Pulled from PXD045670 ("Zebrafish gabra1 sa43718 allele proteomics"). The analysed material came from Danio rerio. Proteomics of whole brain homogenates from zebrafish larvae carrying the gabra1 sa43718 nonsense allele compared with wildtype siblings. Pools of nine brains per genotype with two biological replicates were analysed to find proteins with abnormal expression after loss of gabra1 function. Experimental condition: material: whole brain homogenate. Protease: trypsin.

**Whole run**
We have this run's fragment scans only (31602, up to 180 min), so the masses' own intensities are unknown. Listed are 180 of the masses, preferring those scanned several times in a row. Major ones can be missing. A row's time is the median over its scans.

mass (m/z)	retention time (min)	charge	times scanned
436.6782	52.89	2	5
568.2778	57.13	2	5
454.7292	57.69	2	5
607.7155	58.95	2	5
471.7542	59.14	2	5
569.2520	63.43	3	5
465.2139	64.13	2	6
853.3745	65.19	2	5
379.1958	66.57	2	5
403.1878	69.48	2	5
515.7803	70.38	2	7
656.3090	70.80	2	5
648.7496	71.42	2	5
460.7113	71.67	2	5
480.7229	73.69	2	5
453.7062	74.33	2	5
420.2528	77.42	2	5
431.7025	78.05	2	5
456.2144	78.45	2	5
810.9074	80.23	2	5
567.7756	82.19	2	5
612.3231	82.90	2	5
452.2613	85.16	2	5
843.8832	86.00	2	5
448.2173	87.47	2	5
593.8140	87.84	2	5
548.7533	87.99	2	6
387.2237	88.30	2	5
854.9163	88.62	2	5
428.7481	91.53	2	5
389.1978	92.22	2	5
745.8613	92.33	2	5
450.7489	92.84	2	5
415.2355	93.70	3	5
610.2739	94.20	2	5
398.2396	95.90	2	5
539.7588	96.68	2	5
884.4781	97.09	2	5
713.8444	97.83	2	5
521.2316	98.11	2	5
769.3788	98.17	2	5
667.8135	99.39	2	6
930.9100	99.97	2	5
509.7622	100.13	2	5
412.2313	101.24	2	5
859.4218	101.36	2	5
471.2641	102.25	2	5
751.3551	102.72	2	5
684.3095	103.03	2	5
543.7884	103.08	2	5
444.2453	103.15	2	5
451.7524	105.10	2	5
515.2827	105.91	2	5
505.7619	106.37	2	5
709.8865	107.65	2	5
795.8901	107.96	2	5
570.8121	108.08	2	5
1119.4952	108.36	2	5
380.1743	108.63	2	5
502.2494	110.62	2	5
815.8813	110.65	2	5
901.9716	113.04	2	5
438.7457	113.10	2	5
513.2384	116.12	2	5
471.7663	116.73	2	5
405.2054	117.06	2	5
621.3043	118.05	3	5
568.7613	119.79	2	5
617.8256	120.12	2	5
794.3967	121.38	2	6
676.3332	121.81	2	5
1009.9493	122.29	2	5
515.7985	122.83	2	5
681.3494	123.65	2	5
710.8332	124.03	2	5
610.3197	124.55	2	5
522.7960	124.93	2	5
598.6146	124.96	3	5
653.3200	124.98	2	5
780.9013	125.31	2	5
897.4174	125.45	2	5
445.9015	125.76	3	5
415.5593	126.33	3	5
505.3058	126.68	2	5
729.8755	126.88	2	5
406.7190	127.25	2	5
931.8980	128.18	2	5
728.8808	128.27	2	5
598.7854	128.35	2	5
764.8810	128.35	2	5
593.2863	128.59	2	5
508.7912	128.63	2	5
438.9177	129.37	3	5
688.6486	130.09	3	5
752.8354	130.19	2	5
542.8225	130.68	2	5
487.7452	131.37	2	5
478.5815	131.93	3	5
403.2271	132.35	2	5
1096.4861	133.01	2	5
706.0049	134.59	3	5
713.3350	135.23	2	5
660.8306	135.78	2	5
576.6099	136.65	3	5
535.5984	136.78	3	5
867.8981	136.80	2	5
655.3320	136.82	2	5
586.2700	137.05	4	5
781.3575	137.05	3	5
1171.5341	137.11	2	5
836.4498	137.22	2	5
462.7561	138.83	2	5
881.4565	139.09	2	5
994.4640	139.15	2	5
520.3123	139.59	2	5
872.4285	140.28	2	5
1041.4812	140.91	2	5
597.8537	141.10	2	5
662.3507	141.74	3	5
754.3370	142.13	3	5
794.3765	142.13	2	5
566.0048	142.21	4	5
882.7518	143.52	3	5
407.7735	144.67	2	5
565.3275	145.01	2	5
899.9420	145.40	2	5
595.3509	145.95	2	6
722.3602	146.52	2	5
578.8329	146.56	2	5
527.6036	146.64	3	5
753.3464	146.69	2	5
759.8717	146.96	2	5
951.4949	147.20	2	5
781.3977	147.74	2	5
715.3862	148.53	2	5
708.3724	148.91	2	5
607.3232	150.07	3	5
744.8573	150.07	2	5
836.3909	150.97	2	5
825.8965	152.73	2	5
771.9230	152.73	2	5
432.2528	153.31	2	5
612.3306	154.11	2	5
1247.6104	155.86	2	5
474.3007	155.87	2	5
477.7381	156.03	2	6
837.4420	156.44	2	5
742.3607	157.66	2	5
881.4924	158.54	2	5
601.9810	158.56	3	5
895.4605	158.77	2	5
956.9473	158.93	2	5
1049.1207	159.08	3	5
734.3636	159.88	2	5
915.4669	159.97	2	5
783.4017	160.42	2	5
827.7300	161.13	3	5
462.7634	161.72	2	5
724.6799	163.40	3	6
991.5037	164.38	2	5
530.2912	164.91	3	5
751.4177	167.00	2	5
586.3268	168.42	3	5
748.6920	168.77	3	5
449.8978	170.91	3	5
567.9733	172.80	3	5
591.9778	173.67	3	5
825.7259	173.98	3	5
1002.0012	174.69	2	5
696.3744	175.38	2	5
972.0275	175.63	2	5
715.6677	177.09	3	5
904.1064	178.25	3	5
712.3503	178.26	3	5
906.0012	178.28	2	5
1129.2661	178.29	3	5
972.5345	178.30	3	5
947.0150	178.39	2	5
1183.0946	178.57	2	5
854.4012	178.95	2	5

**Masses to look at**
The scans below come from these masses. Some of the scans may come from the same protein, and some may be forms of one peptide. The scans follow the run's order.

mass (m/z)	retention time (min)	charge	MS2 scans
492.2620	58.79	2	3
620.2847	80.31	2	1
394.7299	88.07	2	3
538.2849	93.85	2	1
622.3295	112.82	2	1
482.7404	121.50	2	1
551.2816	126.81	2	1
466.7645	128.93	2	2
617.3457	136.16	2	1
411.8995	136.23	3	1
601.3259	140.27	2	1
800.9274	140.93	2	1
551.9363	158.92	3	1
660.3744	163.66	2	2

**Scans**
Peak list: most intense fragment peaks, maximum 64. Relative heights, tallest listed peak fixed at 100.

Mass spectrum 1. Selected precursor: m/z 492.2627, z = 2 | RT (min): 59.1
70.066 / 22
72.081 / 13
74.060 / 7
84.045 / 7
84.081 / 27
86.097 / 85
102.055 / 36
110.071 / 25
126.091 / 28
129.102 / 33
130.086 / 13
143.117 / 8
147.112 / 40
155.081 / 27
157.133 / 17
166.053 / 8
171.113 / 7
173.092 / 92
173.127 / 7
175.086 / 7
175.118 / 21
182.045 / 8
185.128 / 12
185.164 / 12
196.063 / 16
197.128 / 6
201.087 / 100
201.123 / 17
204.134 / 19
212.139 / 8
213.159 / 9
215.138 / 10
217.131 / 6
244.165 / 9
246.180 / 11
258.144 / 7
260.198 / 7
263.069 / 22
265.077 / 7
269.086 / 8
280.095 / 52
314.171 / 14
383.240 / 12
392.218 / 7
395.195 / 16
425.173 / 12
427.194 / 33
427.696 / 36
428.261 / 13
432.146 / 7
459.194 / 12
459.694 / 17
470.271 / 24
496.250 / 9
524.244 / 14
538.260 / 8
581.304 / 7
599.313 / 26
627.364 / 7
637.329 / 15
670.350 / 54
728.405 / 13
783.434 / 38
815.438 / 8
Explained peaks:
147.11	y1 +K
246.18	y2 +V
383.24	y3 +H
470.27	y4 +S
599.31	y5 +E
670.35	y6 +A
783.43	y7 +L
392.22	y7++
201.09	b2 +AE
314.17	b3 +L
129.10	y1-H2O
130.09	y1-NH3
581.30	y5-H2O
173.09	a2
157.13	internal-LA-CO
185.13	internal-LA
425.17	internal-AESH
72.08	immonium V
84.05	immonium E-H2O
84.08	immonium K-NH3
86.10	immonium L/I
102.06	immonium E
110.07	immonium H
Peptide: AELAESHVK - high
Protein: Tropomyosin alpha-1 chain (tpm3, A0A8M2B602)

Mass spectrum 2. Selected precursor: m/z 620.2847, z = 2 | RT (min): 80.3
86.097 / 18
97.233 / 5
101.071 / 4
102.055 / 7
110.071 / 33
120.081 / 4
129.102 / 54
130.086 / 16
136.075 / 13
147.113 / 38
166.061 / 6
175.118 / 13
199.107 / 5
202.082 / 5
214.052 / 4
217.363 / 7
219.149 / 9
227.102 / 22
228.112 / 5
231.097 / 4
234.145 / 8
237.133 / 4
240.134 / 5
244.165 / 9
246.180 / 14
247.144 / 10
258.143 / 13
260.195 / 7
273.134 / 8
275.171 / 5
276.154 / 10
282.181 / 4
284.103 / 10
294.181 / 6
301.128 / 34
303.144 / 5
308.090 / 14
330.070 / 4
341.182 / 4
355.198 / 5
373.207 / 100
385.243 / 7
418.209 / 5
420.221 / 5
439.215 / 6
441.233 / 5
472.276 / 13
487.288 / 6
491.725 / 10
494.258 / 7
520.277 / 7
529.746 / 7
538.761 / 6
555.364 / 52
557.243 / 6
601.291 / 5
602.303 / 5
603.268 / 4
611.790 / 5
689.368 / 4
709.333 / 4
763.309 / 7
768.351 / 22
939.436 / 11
Explained peaks:
147.11	y1 +K
276.15	y2 +E
439.22	y3 +Y
939.44	y8
538.76	y9++ +H
301.13	b2 +YH
129.10	y1-H2O
130.09	y1-NH3
258.14	y2-H2O
529.75	y9-H2O++
273.13	a2
101.07	immonium Q
102.06	immonium E
110.07	immonium H
136.08	immonium Y
Peptide: YHTEAQAYEK - high
Protein: Nuclear pore complex protein Nup155 (nup155, Q7ZW07)

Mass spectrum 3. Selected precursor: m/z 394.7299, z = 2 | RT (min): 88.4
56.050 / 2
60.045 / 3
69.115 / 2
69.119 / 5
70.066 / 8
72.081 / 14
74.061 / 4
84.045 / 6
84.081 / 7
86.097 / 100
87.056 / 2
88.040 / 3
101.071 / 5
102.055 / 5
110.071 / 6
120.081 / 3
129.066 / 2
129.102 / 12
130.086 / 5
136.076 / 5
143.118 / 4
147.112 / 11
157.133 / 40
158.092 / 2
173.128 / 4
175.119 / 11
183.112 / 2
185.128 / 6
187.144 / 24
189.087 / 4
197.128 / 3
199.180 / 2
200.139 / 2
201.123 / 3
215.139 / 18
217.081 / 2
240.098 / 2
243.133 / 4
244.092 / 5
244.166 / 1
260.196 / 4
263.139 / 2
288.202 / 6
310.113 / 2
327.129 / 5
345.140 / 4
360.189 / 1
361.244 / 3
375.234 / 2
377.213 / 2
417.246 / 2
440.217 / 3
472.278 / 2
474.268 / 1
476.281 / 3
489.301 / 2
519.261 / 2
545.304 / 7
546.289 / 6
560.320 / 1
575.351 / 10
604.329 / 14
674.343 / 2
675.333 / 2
Explained peaks:
147.11	y1 +K
260.20	y2 +L
361.24	y3 +T
489.30	y4 +Q
604.33	y5 +D
185.13	b2 +AL
129.10	y1-H2O
130.09	y1-NH3
472.28	y4-NH3
157.13	a2
187.14	internal-TL-CO
197.13	internal-TL-H2O
215.14	internal-TL
244.09	internal-DQ
327.13	internal-DQT-H2O
345.14	internal-DQT
74.06	immonium T
84.05	immonium Q-NH3
84.08	immonium K-NH3
86.10	immonium L/I
88.04	immonium D
101.07	immonium Q
Peptide: ALDQTLK - high
Protein: Tropomyosin alpha-1 chain (tpm3, A0A8M2B602)

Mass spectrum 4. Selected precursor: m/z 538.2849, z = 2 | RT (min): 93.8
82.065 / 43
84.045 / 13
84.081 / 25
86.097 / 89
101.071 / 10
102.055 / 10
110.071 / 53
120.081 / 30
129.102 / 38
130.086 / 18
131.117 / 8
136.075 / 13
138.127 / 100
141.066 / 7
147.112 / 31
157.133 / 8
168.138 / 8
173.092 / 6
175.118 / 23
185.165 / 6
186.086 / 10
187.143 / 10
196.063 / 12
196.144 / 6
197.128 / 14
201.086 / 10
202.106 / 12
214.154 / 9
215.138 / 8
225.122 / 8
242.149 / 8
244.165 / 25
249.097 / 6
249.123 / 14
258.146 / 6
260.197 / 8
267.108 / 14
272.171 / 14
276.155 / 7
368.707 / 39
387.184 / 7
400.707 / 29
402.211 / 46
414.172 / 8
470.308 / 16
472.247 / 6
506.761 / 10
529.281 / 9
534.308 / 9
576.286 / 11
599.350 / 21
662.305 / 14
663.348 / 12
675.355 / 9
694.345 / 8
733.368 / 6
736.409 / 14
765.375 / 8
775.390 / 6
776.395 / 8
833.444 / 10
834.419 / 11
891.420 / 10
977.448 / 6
Explained peaks:
147.11	y1 +K
276.16	y2 +E
733.37	y6
834.42	y7 +T
242.15	b2 +QL
129.10	y1-H2O
130.09	y1-NH3
258.15	y2-H2O
387.18	y3-H2O
225.12	b2-NH3
101.07	a1
214.15	a2
529.28	precursor-H2O++
84.05	immonium E-H2O
84.08	immonium K-NH3
86.10	immonium L/I
102.06	immonium E
Peptide: QLTSQIEEK - high
Protein: Golgin subfamily A member 4 isoform X1 (golga4, A0A8M2B3Z8)

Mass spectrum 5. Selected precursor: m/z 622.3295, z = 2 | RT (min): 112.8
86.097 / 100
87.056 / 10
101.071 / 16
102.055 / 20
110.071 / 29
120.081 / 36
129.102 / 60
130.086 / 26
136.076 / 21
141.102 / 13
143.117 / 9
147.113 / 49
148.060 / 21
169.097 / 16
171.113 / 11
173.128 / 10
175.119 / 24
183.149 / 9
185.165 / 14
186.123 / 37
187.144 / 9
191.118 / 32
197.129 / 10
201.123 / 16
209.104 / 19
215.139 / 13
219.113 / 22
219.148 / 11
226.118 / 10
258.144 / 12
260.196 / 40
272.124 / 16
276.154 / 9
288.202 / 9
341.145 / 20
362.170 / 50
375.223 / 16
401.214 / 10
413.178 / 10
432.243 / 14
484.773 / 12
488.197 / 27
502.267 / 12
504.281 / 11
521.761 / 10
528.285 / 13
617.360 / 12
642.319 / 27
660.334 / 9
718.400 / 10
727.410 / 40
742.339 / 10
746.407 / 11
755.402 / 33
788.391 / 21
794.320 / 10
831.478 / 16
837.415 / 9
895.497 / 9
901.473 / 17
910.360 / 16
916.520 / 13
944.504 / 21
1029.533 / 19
Explained peaks:
147.11	y1 +K
260.20	y2 +L
617.36	y5 +LDE
201.12	b2 +SL
129.10	y1-H2O
130.09	y1-NH3
837.42	b9-H2O
173.13	a2
258.14	internal-LSG
86.10	immonium L/I
101.07	immonium Q
102.06	immonium E
Peptide: SLSGPQGLDELK - fairly high
Protein: Golgin subfamily A member 4 isoform X1 (golga4, A0A8M2B3Z8)

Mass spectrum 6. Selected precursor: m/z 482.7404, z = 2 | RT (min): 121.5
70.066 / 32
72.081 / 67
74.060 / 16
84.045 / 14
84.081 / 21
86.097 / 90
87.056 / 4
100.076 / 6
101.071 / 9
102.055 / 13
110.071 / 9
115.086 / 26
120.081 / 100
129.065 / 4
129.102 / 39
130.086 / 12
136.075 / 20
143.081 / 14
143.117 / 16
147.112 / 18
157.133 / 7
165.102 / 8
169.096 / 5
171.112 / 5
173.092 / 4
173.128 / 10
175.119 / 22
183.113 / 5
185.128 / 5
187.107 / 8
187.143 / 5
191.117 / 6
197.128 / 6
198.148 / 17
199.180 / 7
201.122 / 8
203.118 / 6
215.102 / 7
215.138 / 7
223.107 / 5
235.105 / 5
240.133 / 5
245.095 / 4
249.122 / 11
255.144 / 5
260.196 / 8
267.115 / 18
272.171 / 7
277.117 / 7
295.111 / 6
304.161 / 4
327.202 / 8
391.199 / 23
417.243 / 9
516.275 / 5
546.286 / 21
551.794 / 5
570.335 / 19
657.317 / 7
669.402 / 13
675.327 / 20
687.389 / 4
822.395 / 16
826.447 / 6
Explained peaks:
175.12	y1 +R
304.16	y2 +E
417.24	y3 +L
546.29	y4 +E
675.33	y5 +E
822.40	y6 +F
143.08	b2 +AA
657.32	y5-H2O
115.09	a2
84.05	immonium E-H2O
86.10	immonium L/I
102.06	immonium E
120.08	immonium F
Peptide: AAFEELER - high
Protein: Golgin subfamily A member 4 isoform X1 (golga4, A0A8M2B3Z8)

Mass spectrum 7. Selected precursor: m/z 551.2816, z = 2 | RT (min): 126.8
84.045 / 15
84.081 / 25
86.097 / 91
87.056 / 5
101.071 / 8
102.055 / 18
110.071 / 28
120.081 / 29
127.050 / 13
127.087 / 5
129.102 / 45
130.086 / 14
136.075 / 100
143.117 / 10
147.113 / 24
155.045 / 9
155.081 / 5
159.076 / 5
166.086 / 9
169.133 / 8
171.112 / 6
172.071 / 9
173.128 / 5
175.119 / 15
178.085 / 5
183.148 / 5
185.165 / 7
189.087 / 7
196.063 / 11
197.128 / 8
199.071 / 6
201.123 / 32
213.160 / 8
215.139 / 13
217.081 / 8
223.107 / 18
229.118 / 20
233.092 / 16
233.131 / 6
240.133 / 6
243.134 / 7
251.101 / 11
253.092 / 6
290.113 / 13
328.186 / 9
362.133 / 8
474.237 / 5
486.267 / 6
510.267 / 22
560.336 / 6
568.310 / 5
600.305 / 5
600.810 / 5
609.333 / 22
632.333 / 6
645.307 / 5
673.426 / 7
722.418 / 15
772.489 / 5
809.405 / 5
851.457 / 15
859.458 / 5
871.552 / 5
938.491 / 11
Explained peaks:
175.12	y1 +R
510.27	y4 +TAY
609.33	y5 +V
722.42	y6 +L
851.46	y7 +E
938.49	y8 +S
251.10	b2 +YS
233.09	b2-H2O
362.13	b3-H2O
223.11	a2
84.05	immonium E-H2O
86.10	immonium L/I
102.06	immonium E
136.08	immonium Y
Peptide: YSELVTAYR - high
Protein: Golgin subfamily A member 4 isoform X1 (golga4, A0A8M2B3Z8)

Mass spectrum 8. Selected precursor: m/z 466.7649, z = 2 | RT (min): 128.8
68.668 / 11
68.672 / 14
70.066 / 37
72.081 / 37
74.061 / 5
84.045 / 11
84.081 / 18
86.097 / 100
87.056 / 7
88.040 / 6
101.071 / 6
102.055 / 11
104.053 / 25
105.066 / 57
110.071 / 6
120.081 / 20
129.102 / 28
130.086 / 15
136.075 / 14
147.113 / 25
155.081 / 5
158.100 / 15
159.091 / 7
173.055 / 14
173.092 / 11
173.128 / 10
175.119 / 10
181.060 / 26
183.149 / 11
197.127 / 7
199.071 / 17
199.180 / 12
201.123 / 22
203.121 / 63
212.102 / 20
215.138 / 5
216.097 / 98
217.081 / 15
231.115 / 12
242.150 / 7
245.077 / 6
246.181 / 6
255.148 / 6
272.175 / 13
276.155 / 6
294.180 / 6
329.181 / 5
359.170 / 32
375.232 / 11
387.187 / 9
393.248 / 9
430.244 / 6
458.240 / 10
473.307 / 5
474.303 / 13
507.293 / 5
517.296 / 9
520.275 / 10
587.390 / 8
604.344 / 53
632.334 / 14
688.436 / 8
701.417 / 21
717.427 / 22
Explained peaks:
147.11	y1 +K
246.18	y2 +V
393.25	y3 +F
507.29	y4 +N
604.34	y5 +P
717.43	y6 +L
216.10	b2 +SQ
329.18	b3 +L
129.10	y1-H2O
130.09	y1-NH3
199.07	b2-NH3
359.17	internal-PNF
458.24	internal-PNFV
70.07	immonium P
72.08	immonium V
84.05	immonium Q-NH3
84.08	immonium K-NH3
86.10	immonium L/I
87.06	immonium N
101.07	immonium Q
120.08	immonium F
Peptide: SQLPNFVK - high
Protein: Protein S100-A11 (s100a11, A5WW28)

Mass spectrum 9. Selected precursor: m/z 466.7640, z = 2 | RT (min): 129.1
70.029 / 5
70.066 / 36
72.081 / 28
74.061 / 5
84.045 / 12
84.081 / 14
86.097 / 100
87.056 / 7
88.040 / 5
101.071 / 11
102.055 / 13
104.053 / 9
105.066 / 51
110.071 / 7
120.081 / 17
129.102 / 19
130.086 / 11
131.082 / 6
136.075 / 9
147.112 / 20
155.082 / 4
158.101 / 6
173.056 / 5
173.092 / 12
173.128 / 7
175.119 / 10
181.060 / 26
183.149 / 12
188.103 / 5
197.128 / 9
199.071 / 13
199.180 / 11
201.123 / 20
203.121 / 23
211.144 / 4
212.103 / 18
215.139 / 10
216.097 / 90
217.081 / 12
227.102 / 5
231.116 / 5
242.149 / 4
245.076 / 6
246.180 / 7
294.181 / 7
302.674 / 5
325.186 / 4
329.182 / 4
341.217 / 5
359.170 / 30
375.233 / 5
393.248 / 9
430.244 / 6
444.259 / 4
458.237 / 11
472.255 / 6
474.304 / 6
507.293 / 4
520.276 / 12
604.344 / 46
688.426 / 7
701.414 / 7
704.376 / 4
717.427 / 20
Same precursor as scan 8 and at about the same time. Recurring here: that scan's b2, b3, y1, y2, y3, y4, y5 and y6.
Explained peaks:
147.11	y1 +K
246.18	y2 +V
393.25	y3 +F
507.29	y4 +N
604.34	y5 +P
302.67	y5++
717.43	y6 +L
216.10	b2 +SQ
329.18	b3 +L
129.10	y1-H2O
130.09	y1-NH3
199.07	b2-NH3
188.10	a2
183.15	internal-LP-CO
211.14	internal-LP
212.10	internal-PN
242.15	internal-QL
325.19	internal-LPN
359.17	internal-PNF
458.24	internal-PNFV
472.26	internal-LPNF
70.07	immonium P
72.08	immonium V
84.05	immonium Q-NH3
84.08	immonium K-NH3
86.10	immonium L/I
87.06	immonium N
101.07	immonium Q
120.08	immonium F
Peptide: SQLPNFVK - high
Protein: Protein S100-A11 (s100a11, A5WW28)

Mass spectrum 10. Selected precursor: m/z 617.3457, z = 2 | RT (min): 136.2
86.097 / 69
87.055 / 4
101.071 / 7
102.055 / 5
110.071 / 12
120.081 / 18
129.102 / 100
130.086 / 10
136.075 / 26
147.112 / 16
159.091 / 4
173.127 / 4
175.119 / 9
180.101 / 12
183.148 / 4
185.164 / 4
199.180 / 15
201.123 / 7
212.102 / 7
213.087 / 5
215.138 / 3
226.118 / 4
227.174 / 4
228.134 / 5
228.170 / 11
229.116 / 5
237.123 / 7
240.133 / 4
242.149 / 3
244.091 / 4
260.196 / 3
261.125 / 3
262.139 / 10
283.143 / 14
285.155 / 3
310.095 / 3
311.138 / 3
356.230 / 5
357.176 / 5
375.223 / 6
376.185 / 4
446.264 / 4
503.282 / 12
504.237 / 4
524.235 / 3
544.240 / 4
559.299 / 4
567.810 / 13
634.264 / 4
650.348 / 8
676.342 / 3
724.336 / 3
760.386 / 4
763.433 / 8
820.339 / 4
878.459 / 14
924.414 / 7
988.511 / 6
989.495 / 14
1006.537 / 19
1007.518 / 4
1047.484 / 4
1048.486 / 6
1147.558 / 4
Explained peaks:
147.11	y1 +K
262.14	y2 +D
375.22	y3 +L
446.26	y4 +A
503.28	y5 +G
650.35	y6 +F
763.43	y7 +L
878.46	y8 +D
567.81	y10++ +KQ
228.17	b2 +VK
356.23	b3 +Q
129.10	y1-H2O
130.09	y1-NH3
988.51	y9-H2O
989.50	y9-NH3
559.30	y10-NH3++
201.12	internal-DL-CO
229.12	internal-DL
242.15	internal-GAL
244.09	internal-QD
357.18	internal-QDL
376.19	internal-DLF
86.10	immonium L/I
101.07	immonium Q
120.08	immonium F
Peptide: VKQDLFGALDK - high
Protein: Hydroxyacyl-coenzyme A dehydrogenase, mitochondrial (hadh, Q6DI22)

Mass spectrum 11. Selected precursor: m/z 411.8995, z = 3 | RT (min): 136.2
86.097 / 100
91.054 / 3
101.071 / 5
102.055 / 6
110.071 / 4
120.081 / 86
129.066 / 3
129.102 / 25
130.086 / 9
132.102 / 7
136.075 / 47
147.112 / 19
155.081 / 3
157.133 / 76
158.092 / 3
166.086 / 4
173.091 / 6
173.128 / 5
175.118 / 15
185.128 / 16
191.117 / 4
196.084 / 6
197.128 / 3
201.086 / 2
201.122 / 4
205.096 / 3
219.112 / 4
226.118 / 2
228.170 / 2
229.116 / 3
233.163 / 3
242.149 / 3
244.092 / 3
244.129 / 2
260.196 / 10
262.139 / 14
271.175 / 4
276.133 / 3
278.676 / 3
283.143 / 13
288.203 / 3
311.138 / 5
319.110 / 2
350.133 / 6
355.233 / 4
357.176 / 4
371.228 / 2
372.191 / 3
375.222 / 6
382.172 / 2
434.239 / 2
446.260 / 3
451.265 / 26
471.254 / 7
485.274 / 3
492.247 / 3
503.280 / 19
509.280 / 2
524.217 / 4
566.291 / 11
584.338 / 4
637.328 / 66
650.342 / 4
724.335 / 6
Same neutral mass as scan 10, at another charge and at about the same time. Shared peaks include scan 10's b2, y1, y2, y3, y4, y5 and y6.
Explained peaks:
147.11	y1 +K
262.14	y2 +D
375.22	y3 +L
446.26	y4 +A
503.28	y5 +G
650.34	y6 +F
228.17	b2 +VK
471.25	b4 +QD
584.34	b5 +L
129.10	y1-H2O
130.09	y1-NH3
244.13	y2-H2O
485.27	y5-H2O
242.15	internal-GAL
276.13	internal-FGA
357.18	internal-QDL
86.10	immonium L/I
101.07	immonium Q
120.08	immonium F
Peptide: VKQDLFGALDK - high
Protein: Hydroxyacyl-coenzyme A dehydrogenase, mitochondrial (hadh, Q6DI22)

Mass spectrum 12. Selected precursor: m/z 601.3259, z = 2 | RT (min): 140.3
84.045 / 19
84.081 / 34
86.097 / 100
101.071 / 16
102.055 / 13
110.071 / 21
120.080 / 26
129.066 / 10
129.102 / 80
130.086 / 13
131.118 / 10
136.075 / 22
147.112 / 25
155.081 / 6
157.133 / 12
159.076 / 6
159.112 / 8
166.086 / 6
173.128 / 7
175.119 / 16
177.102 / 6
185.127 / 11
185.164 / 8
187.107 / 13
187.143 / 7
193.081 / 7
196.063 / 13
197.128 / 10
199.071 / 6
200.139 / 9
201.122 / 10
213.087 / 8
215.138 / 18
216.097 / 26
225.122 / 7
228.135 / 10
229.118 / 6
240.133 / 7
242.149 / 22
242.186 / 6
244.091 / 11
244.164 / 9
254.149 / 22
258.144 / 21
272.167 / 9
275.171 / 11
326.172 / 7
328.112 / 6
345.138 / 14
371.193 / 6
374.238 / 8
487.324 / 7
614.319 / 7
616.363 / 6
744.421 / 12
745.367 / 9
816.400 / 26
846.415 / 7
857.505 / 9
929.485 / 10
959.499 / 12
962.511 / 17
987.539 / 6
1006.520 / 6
Explained peaks:
147.11	y1 +K
275.17	y2 +Q
374.24	y3 +V
487.32	y4 +L
616.36	y5 +E
744.42	y6 +Q
857.51	y7 +L
216.10	b2 +TN
345.14	b3 +E
129.10	y1-H2O
130.09	y1-NH3
258.14	y2-NH3
199.07	b2-NH3
328.11	b3-NH3
371.19	internal-ELQ
84.05	immonium E-H2O
84.08	immonium K-NH3
86.10	immonium L/I
101.07	immonium Q
102.06	immonium E
Peptide: TNELQELVQK - high
Protein: Golgin subfamily A member 4 isoform X1 (golga4, A0A8M2B3Z8)

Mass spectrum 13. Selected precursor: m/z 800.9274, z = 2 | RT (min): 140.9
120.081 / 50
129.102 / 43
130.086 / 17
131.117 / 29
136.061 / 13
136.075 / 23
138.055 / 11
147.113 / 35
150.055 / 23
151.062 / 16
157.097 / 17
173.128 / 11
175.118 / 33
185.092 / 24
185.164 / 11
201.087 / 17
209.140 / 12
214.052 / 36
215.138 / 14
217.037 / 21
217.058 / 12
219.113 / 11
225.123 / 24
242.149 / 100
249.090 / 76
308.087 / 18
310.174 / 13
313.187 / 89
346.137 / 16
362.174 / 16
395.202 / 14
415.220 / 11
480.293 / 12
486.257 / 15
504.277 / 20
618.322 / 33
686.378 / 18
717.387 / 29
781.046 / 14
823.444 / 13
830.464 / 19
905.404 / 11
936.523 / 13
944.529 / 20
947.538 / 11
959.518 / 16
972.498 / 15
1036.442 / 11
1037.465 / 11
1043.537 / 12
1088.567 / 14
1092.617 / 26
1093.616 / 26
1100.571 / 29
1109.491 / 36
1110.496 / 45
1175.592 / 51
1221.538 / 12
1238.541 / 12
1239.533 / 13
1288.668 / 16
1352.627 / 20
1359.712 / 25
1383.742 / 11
Explained peaks:
147.11	y1 +K
504.28	y4 +TQQ
618.32	y5 +N
717.39	y6 +V
830.46	y7 +L
959.52	y8 +E
1088.57	y9 +E
1175.59	y10 +S
1288.67	y11 +I
1359.71	y12 +A
242.15	b2 +LQ
313.19	b3 +A
129.10	y1-H2O
130.09	y1-NH3
225.12	b2-NH3
Peptide: LQAISEELVNTQQK - high
Protein: Golgin subfamily A member 4 isoform X1 (golga4, A0A8M2B3Z8)

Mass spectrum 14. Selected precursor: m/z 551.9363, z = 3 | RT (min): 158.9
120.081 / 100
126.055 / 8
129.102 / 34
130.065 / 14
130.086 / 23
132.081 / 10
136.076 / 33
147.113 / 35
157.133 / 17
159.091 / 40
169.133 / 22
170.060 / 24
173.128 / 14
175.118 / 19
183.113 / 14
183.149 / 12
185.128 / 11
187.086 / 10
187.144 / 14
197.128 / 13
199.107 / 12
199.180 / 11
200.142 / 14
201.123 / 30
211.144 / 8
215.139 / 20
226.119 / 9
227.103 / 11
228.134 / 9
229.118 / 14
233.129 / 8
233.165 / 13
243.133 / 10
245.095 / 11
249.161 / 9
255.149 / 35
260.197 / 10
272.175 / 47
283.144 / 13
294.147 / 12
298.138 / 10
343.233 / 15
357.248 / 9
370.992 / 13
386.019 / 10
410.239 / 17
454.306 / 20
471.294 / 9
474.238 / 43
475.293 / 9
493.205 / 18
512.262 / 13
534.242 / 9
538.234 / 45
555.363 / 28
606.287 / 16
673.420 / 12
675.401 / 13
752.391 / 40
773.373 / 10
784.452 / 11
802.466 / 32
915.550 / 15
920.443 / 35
Explained peaks:
147.11	y1 +K
294.15	y2 +M[Oxidation]
538.23	y4 +PM[Oxidation]
512.26	b5
920.44	b8 +FFN
129.10	y1-H2O
130.09	y1-NH3
474.24	y4-CH4SO
187.09	b2-H2O
228.13	internal-GGL
120.08	immonium F
Peptide: FGGLHFFNPVPM[Oxidation]M[Oxidation]K - fairly high
Protein: Hydroxyacyl-coenzyme A dehydrogenase, mitochondrial (hadh, Q6DI22)

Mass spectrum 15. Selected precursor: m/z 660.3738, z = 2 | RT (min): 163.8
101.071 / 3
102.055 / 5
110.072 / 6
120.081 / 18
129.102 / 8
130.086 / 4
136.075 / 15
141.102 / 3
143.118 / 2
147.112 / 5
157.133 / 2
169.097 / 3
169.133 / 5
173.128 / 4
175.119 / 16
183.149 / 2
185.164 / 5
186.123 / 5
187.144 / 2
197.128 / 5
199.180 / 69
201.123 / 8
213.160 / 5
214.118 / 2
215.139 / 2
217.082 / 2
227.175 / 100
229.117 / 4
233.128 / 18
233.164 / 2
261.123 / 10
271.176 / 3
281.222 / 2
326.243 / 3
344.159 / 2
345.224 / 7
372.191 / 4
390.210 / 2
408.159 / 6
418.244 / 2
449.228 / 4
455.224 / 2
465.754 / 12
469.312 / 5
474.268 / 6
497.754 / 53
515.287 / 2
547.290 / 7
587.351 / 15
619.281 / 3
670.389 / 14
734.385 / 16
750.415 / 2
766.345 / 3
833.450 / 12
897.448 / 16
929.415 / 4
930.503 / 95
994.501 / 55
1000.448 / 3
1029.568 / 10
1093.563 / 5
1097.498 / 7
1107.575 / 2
Explained peaks:
175.12	y1 +R
345.22	y3 +AV
474.27	y4 +E
587.35	y5 +L
734.39	y6 +M[Oxidation]
897.45	y7 +Y
449.23	y7++
994.50	y8 +P
497.75	y8++
1093.56	y9 +V
547.29	y9++
227.18	b2 +LL
326.24	b3 +V
670.39	y6-CH4SO
833.45	y7-CH4SO
930.50	y8-CH4SO
465.75	y8-CH4SO++
1029.57	y9-CH4SO
515.29	y9-CH4SO++
199.18	a2
169.13	internal-VP-CO
185.16	internal-LV-CO
197.13	internal-VP
213.16	internal-LV
233.13	internal-PY-CO
261.12	internal-PY
408.16	internal-PYM[Oxidation]
102.06	immonium E
136.08	immonium Y
Peptide: LLVPYM[Oxidation]LEAVR - high
Protein: Hydroxyacyl-coenzyme A dehydrogenase, mitochondrial (hadh, Q6DI22)
Further peaks fit a co-eluting peptide: TVSNAVITVPAYFNDSQR, 3+, precursor 661.34. Ions: b2 201.12, y3 390.21, y5 619.28, y6 766.35, y7 929.42, y8 1000.45, y9 1097.50

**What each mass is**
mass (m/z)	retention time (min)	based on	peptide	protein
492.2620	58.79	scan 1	AELAESHVK	tpm3
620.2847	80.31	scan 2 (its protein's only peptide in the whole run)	YHTEAQAYEK	nup155 (rests on one peptide)
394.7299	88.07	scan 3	ALDQTLK	tpm3
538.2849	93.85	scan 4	QLTSQIEEK	golga4
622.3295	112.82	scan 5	SLSGPQGLDELK	golga4
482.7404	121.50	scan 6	AAFEELER	golga4
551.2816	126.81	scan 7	YSELVTAYR	golga4
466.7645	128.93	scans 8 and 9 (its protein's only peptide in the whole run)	SQLPNFVK	s100a11 (rests on one peptide)
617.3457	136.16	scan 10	VKQDLFGALDK	hadh
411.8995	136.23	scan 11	VKQDLFGALDK	hadh
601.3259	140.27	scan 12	TNELQELVQK	golga4
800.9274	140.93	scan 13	LQAISEELVNTQQK	golga4
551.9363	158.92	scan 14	FGGLHFFNPVPM[Oxidation]M[Oxidation]K	hadh
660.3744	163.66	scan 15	LLVPYM[Oxidation]LEAVR	hadh

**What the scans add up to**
- Scans 1 and 3: 2 peptides of Tropomyosin alpha-1 chain (tpm3, A0A8M2B602). These scans cover residues 183-191 and 199-205 of its 284 residues.
- Scans 4, 5, 6, 7, 12 and 13: 6 peptides of Golgin subfamily A member 4 isoform X1 (golga4, A0A8M2B3Z8). These scans cover residues 207-215, 466-473, 881-890, 1164-1177, 1632-1640 and 2050-2061 of its 2175 residues.
- Scans 10, 11, 14 and 15: 3 peptides of Hydroxyacyl-coenzyme A dehydrogenase, mitochondrial (hadh, Q6DI22). These scans cover residues 121-131, 161-174 and 217-227 of its 309 residues.